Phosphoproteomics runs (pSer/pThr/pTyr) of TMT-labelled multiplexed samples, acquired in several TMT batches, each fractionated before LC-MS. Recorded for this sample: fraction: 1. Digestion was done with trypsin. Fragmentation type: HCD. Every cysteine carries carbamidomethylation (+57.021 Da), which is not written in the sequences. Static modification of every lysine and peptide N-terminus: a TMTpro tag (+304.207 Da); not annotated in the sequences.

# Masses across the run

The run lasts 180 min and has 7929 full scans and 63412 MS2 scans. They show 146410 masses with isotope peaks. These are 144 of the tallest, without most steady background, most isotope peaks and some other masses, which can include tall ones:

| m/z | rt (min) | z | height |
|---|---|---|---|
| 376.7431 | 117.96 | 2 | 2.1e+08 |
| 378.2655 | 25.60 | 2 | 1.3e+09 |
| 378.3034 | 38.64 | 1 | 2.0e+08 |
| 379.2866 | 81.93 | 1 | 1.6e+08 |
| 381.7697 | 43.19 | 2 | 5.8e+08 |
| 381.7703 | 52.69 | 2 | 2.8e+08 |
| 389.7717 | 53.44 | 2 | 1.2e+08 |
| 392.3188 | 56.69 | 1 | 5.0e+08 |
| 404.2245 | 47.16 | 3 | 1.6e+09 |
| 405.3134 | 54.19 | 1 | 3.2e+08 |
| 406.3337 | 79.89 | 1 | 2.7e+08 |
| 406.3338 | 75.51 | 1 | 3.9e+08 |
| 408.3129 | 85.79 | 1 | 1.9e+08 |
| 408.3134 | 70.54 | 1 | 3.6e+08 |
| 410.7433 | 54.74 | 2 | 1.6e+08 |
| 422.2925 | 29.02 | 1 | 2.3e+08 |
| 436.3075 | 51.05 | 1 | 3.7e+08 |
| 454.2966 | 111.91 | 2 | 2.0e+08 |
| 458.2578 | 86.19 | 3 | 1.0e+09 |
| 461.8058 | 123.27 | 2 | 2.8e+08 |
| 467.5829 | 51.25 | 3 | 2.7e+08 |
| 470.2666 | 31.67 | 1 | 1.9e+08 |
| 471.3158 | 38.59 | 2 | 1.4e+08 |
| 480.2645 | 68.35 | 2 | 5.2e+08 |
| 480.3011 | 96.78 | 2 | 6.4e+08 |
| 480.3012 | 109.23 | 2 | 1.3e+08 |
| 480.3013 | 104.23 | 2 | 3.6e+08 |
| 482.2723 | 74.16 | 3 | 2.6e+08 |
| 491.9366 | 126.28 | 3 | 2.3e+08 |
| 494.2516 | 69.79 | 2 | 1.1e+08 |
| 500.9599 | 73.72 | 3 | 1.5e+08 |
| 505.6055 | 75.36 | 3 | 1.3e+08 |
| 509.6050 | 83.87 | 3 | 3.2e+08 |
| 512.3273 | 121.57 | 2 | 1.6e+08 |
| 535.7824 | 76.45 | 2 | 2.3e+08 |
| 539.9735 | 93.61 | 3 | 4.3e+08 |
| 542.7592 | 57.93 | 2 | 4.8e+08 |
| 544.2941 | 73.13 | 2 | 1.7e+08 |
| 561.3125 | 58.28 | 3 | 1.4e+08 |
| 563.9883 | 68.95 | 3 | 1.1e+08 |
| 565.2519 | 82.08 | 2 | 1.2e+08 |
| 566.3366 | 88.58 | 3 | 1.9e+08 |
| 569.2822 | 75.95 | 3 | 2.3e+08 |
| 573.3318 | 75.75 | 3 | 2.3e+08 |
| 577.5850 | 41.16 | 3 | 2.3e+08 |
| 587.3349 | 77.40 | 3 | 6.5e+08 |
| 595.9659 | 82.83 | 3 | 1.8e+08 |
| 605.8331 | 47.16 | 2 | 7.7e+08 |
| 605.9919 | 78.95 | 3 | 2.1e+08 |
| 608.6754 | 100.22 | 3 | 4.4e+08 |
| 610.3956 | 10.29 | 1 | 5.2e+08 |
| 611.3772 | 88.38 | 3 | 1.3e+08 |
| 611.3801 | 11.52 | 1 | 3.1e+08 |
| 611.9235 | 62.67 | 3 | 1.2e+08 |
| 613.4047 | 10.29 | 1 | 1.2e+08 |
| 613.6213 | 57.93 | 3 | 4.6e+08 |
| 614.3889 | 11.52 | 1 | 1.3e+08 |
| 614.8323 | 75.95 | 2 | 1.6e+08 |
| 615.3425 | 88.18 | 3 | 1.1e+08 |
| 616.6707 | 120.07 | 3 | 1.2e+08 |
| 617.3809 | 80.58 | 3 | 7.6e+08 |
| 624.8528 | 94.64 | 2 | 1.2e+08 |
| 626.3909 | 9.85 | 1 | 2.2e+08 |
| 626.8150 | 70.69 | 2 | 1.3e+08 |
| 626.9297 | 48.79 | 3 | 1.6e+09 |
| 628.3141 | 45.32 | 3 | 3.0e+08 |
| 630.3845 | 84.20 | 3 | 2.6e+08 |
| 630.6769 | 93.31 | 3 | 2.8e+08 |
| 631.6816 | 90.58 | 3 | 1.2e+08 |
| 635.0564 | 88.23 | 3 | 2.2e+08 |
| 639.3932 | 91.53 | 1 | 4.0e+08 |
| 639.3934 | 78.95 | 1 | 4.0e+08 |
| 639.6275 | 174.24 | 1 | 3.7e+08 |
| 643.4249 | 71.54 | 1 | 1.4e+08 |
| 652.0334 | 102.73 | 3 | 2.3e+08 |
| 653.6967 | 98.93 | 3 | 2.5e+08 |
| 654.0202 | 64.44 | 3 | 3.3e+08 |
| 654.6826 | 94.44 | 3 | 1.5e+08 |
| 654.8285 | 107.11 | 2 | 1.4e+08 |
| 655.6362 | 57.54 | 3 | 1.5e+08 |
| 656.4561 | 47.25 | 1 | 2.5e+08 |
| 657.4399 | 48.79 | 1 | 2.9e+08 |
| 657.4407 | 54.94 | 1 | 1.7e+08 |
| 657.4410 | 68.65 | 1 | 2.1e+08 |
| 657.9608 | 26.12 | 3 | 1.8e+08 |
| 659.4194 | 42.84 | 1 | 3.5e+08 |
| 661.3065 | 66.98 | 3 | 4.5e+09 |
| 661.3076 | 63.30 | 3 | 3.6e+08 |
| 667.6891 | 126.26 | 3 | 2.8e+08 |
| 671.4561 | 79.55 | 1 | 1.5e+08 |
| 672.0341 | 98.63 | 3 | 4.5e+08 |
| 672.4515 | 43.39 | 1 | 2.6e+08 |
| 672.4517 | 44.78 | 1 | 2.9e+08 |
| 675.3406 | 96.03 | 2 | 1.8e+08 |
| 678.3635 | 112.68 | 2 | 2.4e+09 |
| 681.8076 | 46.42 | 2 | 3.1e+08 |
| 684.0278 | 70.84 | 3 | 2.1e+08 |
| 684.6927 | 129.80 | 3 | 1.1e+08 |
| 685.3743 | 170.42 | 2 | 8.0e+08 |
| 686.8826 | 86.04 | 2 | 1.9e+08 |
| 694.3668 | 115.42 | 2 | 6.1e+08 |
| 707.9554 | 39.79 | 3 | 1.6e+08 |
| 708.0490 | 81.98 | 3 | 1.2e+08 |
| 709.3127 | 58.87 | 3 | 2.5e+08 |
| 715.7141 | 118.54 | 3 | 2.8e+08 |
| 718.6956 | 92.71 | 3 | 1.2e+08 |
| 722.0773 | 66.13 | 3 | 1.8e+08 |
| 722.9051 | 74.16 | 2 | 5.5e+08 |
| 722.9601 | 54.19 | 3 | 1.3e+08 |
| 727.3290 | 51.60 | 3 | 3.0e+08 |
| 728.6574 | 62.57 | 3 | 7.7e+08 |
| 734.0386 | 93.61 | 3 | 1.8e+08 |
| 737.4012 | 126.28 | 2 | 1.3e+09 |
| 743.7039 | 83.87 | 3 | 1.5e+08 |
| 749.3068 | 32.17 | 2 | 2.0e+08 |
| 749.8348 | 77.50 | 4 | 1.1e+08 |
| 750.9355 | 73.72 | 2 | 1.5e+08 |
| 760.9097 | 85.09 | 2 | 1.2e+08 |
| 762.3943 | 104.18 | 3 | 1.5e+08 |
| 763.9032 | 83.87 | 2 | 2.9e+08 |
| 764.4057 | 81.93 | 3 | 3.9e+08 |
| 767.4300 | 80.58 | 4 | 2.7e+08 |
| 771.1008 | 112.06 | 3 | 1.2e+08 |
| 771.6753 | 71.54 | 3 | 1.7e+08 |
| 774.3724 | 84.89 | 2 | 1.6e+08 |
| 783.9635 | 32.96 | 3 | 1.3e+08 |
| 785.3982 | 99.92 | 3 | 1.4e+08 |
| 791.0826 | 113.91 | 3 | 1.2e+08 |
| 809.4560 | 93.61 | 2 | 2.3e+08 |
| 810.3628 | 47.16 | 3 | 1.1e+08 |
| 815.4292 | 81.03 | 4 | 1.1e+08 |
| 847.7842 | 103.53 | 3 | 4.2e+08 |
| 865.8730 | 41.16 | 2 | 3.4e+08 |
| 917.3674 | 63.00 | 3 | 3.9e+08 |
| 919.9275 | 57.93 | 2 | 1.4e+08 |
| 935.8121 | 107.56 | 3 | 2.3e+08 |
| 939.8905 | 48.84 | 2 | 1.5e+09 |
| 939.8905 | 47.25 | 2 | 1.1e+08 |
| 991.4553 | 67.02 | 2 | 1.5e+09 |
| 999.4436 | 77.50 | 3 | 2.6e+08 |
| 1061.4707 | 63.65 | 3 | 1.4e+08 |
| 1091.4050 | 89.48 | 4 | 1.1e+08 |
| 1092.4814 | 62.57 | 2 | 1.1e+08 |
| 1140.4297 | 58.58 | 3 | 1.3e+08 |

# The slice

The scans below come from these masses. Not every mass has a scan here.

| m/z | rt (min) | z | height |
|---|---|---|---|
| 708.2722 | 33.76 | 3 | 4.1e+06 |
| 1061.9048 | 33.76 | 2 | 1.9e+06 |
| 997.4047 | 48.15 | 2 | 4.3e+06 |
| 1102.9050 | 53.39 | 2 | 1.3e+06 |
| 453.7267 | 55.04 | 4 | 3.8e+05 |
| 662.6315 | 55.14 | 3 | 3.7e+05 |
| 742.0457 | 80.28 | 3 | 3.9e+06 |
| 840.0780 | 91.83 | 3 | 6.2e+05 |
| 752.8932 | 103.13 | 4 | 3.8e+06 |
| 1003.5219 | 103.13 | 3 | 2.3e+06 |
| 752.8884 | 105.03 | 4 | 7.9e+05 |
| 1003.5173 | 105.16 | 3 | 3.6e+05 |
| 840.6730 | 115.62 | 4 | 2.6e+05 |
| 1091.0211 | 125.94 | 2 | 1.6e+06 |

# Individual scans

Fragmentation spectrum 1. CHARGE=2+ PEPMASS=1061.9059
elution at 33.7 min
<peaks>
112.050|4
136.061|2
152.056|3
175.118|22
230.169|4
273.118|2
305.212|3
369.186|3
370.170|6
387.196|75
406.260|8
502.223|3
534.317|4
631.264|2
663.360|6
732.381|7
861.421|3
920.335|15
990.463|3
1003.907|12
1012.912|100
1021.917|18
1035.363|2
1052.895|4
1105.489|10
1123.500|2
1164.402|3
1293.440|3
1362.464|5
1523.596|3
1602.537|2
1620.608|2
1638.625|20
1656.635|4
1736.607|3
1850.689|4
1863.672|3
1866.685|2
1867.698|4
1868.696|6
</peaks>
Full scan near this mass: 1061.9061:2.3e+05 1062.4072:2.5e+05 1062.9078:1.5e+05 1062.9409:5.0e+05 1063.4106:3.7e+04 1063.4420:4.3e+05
Identified fragments: y1 175.118, y3 387.196, y4 502.223, y5 631.264, y7 920.335, y8 1035.363, y9 1164.402, y10 1293.440, b1 406.260, b2 534.317, b3 663.360, b11 1736.607, y2-NH3 273.118, y3-H2O 369.186, y3-NH3 370.170, y11-H3PO4 1362.464, b4-H3PO4 732.381, b5-H3PO4 861.421, b6-H3PO4 990.463, b7-H3PO4 1105.489, b10-H3PO4 1523.596, b11-H3PO4 1638.625, precursor-H3PO4++ 1012.912, precursor-H2O++ 1052.895, cleaved tag 305.212
Candidates:
1) TQES[Phospho]EEDCEEDPDR - 99%

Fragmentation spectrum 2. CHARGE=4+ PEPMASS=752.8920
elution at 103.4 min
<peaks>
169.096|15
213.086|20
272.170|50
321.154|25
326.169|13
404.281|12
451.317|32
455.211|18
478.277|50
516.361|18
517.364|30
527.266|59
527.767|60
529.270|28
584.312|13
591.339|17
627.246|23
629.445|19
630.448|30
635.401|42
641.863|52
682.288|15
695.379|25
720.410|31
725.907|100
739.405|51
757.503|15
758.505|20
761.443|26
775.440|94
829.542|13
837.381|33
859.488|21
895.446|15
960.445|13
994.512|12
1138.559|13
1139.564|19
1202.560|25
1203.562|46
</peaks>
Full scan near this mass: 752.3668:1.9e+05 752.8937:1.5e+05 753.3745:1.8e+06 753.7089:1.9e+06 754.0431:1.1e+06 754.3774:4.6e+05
Identified fragments: y5 627.246, y7 837.381, b5++ 591.339, b6++ 641.863, b8++ 725.907, b9++ 775.440, b11++ 859.488, y5-H3PO4 529.270, y7-H3PO4 739.405, int(PDL) 326.169, int(PDLE) 455.211
Candidates:
1) KDNSQTPAVPAPDLEPIPSTS[Phospho]R - 40%
2) KDNSQTPAVPAPDLEPIPS[Phospho]TSR - 30%
3) KDNSQTPAVPAPDLEPIPST[Phospho]SR - 15%
Too few site-determining ions to place the modification firmly.

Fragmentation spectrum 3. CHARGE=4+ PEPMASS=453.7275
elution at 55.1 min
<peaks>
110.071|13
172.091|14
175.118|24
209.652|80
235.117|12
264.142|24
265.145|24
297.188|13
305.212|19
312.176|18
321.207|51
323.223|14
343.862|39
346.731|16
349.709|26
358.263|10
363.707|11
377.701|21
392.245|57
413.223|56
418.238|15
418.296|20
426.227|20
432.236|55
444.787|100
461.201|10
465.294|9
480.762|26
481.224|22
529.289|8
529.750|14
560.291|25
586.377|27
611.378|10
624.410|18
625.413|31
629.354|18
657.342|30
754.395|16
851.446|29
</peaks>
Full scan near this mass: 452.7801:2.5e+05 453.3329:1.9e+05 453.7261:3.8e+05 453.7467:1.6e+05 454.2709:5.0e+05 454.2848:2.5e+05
Identified fragments: y1 175.118, y2 312.176, y3 413.223, y4 560.291, y5 657.342, y6 754.395, y6++ 377.701, y7 851.446, y7++ 426.227, b1 392.245, b6++ 481.224, b7++ 529.750, b4-H3PO4 629.354, b6-H3PO4++ 432.236, b7-H3PO4++ 480.762, b8-H3PO4++ 529.289, int(PH) 235.117, imm(H) 110.071, cleaved tag 305.212
Candidates:
1) SPAS[Phospho]PHPPPFTHR - 95%

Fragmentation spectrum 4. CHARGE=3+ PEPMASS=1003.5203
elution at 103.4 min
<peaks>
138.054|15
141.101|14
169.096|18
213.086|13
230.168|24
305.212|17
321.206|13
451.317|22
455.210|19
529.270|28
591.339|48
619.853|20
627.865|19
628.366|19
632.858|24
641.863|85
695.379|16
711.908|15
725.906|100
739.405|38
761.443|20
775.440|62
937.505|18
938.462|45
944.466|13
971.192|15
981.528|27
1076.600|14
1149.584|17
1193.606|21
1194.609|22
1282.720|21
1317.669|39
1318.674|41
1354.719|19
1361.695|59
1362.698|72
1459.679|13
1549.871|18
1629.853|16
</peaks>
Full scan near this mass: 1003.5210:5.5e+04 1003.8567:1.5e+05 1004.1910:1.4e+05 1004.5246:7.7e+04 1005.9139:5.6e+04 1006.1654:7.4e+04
Identified fragments: y13 1459.679, b5++ 591.339, b6 1282.720, b6++ 641.863, b8++ 725.906, b9 1549.871, b9++ 775.440, y5-H3PO4 529.270, y7-H3PO4 739.405, y9-H3PO4 981.528, y11-H3PO4 1193.606, y13-H3PO4 1361.695, b6-H2O++ 632.858, int(PA-CO) 141.101, int(PA) 169.096, int(PD) 213.086, int(PDLE) 455.210, cleaved tag 305.212, y11-H3PO4 13C 1194.609, y13-H3PO4 13C 1362.698
Candidates:
1) KDNSQTPAVPAPDLEPIPS[Phospho]TSR - 40%
2) KDNSQTPAVPAPDLEPIPSTS[Phospho]R - 30%
3) KDNSQTPAVPAPDLEPIPST[Phospho]SR - 20%
Too few site-determining ions to place the modification firmly.

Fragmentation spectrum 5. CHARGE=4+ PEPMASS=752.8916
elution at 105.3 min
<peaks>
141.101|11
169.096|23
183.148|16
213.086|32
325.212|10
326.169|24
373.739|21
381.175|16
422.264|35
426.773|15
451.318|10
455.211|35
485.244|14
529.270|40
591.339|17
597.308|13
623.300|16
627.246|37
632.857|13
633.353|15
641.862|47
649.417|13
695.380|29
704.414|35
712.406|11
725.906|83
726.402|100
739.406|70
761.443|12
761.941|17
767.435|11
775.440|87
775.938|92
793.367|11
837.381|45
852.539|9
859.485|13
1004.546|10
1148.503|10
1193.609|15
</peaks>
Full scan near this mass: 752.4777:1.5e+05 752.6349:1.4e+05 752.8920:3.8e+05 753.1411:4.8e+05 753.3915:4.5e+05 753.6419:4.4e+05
Identified fragments: y5 627.246, y7 837.381, b2 852.539, b2++ 426.773, b5++ 591.339, b6++ 641.862, b8++ 725.906, b9++ 775.440, b11++ 859.485, y5-H3PO4 529.270, y7-H3PO4 739.406, y11-H3PO4 1193.609, y11-H3PO4++ 597.308, b6-H2O++ 632.857, b6-NH3++ 633.353, int(PA-CO) 141.101, int(PA) 169.096, int(PD) 213.086, int(PDL) 326.169, int(PAPD) 381.175, int(PDLE) 455.211, int(PAPDLE) 623.300, b8++ 13C 726.402, b9++ 13C 775.938
Candidates:
1) KDNSQTPAVPAPDLEPIPSTS[Phospho]R - 45%
2) KDNSQTPAVPAPDLEPIPS[Phospho]TSR - 25%
3) KDNSQTPAVPAPDLEPIPST[Phospho]SR - 20%
Too few site-determining ions to place the modification firmly.

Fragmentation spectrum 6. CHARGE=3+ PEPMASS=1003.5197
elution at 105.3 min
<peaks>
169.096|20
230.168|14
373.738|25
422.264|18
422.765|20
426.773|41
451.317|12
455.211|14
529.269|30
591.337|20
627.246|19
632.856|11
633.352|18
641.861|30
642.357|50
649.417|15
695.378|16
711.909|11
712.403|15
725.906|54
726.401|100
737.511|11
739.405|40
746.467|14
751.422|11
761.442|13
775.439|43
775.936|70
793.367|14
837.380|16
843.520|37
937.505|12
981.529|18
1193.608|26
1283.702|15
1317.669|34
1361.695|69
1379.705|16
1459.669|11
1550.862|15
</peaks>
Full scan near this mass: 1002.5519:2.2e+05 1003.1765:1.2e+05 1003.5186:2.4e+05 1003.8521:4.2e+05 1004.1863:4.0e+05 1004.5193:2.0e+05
Identified fragments: y5 627.246, y7 837.380, y13 1459.669, b1 737.511, b2++ 426.773, b5++ 591.337, b6++ 641.861, b8++ 725.906, b9++ 775.439, b19++ 1283.702, y5-H3PO4 529.269, y6-H3PO4 642.357, y7-H3PO4 739.405, y9-H3PO4 981.529, y11-H3PO4 1193.608, y13-H3PO4 1361.695, b6-H2O++ 632.856, b6-NH3++ 633.352, int(PA) 169.096, int(PDLE) 455.211, b9++ 13C 775.936
Candidates:
1) KDNSQTPAVPAPDLEPIPSTS[Phospho]R - 45%
2) KDNSQTPAVPAPDLEPIPST[Phospho]SR - 30%
3) KDNSQTPAVPAPDLEPIPS[Phospho]TSR - 25%
Too few site-determining ions to place the modification firmly.

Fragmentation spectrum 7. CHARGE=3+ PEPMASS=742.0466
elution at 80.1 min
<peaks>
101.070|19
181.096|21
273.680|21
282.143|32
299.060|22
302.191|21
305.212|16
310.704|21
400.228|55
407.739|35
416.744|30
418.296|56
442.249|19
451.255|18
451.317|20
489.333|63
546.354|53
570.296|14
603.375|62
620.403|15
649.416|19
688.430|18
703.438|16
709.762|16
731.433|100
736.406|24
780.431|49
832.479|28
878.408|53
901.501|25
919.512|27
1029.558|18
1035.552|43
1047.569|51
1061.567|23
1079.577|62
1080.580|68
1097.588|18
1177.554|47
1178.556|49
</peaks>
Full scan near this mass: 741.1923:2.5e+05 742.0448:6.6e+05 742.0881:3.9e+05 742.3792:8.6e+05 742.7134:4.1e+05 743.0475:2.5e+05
Identified fragments: y3 400.228, y7 878.408, y10 1177.554, b1 418.296, b2 489.333, b3 546.354, b4 603.375, b5 731.433, b6 832.479, b7 919.512, b8 1047.569, y5-H3PO4 570.296, y7-H3PO4 780.431, y10-H3PO4 1079.577, b7-H2O 901.501, b8-H2O 1029.558, a5 703.438, imm(Q) 101.070, cleaved tag 305.212, y10-H3PO4 13C 1080.580, y10 13C 1178.556
Candidates:
1) LAGGQTSQPTTPLTS[Phospho]PQR - 90%
2) LAGGQTSQPTTPLT[Phospho]SPQR - 10%
Too few site-determining ions to place the modification firmly.

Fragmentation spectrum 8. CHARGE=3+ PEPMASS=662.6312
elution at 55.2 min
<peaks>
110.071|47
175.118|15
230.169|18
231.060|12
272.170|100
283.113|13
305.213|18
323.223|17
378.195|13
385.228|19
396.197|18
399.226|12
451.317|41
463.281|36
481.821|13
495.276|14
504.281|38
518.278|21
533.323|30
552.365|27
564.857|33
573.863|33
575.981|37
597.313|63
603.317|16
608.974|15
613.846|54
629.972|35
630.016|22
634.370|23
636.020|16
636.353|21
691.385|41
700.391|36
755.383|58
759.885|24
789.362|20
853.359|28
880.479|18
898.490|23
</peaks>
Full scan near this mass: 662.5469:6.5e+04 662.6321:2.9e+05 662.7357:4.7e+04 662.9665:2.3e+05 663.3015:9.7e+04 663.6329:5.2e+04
Identified fragments: y1 175.118, y2 272.170, y7 853.359, b2 463.281, y7-H3PO4 755.383, y7-CH4SO 789.362, y7-H3PO4++ 378.195, b5-H3PO4 700.391, b7-H3PO4 898.490, b8-H3PO4++ 518.278, precursor-H3PO4+++ 629.972, imm(H) 110.071, cleaved tag 305.213
Candidates:
1) SAPAS[Phospho]PTHPGLM[Oxidation]S[Phospho]PR - 85%

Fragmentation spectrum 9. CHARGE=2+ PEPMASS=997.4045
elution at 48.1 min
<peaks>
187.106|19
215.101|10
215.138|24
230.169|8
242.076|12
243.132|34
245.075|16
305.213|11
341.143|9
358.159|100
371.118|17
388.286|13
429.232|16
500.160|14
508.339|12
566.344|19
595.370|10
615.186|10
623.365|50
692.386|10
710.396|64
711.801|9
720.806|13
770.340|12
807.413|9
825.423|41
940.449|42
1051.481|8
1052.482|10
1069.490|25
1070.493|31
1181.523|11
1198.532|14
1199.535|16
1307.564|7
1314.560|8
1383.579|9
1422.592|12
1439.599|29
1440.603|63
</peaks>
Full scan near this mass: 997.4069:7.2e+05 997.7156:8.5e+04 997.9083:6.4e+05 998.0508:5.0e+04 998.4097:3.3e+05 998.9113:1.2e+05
Identified fragments: y2 566.344, y3 623.365, y5 825.423, y6 940.449, y5-H2O 807.413, cleaved tag 305.213
Candidates:
1) DS[Phospho]S[Phospho]HYDSDGDK - 25%
2) DSS[Phospho]HY[Phospho]DSDGDK - 10%
3) DS[Phospho]SHY[Phospho]DSDGDK - 10%
Too few site-determining ions to place the modification firmly.

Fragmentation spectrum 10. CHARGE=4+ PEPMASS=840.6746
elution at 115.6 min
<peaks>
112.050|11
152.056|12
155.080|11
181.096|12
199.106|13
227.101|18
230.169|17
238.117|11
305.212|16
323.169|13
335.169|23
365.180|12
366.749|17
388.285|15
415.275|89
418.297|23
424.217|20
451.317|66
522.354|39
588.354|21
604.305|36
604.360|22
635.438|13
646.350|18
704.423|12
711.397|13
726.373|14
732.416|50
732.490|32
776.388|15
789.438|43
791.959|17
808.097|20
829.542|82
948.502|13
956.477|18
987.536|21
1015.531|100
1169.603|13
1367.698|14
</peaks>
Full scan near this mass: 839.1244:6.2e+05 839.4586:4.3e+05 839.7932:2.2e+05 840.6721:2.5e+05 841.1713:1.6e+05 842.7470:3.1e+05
Identified fragments: y1 451.317, y2 522.354, y3 635.438, y4 732.490, y4++ 366.749, y5 829.542, y5++ 415.275, y9++ 646.350, b1 418.297, b3 604.360, b4 732.416, b5 789.438, b7 1015.531, b9 1169.603, b11 1367.698, a4 704.423, a7 987.536, int(GP) 155.080, int(PT-H2O) 181.096, int(PT) 199.106, int(PE) 227.101, int(PPQ) 323.169, int(TPPQ) 424.217, cleaved tag 305.212
Candidates:
1) LGEQGPEPGPTPPQTPT[Phospho]PPST[Phospho]PPLAK - 25%
2) LGEQGPEPGPTPPQT[Phospho]PTPPST[Phospho]PPLAK - 20%
3) LGEQGPEPGPTPPQTPT[Phospho]PPS[Phospho]TPPLAK - 20%
4) LGEQGPEPGPTPPQT[Phospho]PTPPS[Phospho]TPPLAK - 15%
Too few site-determining ions to place the modification firmly.

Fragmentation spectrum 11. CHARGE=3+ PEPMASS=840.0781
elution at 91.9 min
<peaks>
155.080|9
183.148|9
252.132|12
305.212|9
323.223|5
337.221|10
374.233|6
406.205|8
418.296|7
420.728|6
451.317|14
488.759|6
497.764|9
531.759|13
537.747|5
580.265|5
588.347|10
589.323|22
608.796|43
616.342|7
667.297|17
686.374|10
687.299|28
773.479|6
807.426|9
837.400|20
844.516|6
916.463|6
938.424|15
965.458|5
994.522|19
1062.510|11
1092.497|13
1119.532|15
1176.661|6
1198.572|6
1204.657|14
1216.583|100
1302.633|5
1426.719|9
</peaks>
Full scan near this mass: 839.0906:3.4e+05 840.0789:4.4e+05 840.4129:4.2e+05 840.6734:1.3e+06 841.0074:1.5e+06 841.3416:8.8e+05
Identified fragments: y4 406.205, y6 580.265, y7 667.297, y9 837.400, y10 965.458, y11 1062.510, y11++ 531.759, y12 1119.532, y13 1216.583, y13++ 608.796, y15 1426.719, y20++ 916.463, b4 687.299, b7 938.424, b9 1092.497, b11 1302.633, y13-H2O 1198.572, b4-H3PO4 589.323, b5-H3PO4 686.374, b9-H3PO4 994.522, b11-H3PO4 1204.657, int(GP) 155.080, int(GPP) 252.132, cleaved tag 305.212
Candidates:
1) S[Phospho]TGGPPGPGPLPGPQGLSSSSGSR - 90%
2) ST[Phospho]GGPPGPGPLPGPQGLSSSSGSR - 5%
Too few site-determining ions to place the modification firmly.

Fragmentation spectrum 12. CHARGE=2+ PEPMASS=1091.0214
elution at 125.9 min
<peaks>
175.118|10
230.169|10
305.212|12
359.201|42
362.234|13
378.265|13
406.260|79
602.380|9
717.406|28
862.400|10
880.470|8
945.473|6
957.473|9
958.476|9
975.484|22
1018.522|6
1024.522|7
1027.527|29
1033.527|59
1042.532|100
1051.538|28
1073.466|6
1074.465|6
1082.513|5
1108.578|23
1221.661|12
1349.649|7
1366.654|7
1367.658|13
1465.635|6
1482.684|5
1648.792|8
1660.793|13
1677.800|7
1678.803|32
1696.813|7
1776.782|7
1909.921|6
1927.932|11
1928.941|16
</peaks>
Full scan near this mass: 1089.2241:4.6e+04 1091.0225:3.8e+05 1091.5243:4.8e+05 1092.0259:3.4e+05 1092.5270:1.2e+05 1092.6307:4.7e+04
Identified fragments: y1 175.118, y3 359.201, y9 1073.466, b1 406.260, b3 602.380, b4 717.406, b5 880.470, b7 1108.578, b8 1221.661, y8-H3PO4 862.400, y9-H3PO4 975.484, y12-H3PO4 1366.654, y15-H3PO4 1677.800, a1 378.265, precursor-NH3++ 1082.513, cleaved tag 305.212, y9 13C 1074.465
Candidates:
1) TPVDYIDLPYSSS[Phospho]PSR - 80%
2) TPVDYIDLPYS[Phospho]SSPSR - 10%
3) TPVDYIDLPYSS[Phospho]SPSR - 5%
Too few site-determining ions to place the modification firmly.

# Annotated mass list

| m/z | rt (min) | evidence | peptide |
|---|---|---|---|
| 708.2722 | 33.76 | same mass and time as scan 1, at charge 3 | TQES[Phospho]EEDCEEDPDR |
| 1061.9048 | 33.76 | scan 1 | TQES[Phospho]EEDCEEDPDR |
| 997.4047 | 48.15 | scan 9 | DS[Phospho]S[Phospho]HYDSDGDK (only a guess) |
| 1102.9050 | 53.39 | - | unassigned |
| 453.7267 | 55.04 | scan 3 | SPAS[Phospho]PHPPPFTHR |
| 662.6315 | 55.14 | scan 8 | SAPAS[Phospho]PTHPGLM[Oxidation]S[Phospho]PR |
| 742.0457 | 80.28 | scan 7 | LAGGQTSQPTTPLTS[Phospho]PQR (site uncertain) |
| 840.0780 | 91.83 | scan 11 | S[Phospho]TGGPPGPGPLPGPQGLSSSSGSR (site uncertain) |
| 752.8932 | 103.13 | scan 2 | KDNSQTPAVPAPDLEPIPSTS[Phospho]R (site uncertain) |
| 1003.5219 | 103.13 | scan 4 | KDNSQTPAVPAPDLEPIPS[Phospho]TSR (site uncertain) |
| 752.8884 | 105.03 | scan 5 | KDNSQTPAVPAPDLEPIPSTS[Phospho]R (site uncertain) |
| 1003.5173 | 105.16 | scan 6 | KDNSQTPAVPAPDLEPIPSTS[Phospho]R (site uncertain) |
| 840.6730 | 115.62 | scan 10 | LGEQGPEPGPTPPQTPT[Phospho]PPST[Phospho]PPLAK (only a guess) |
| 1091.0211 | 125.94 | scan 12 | TPVDYIDLPYSSS[Phospho]PSR (site uncertain) |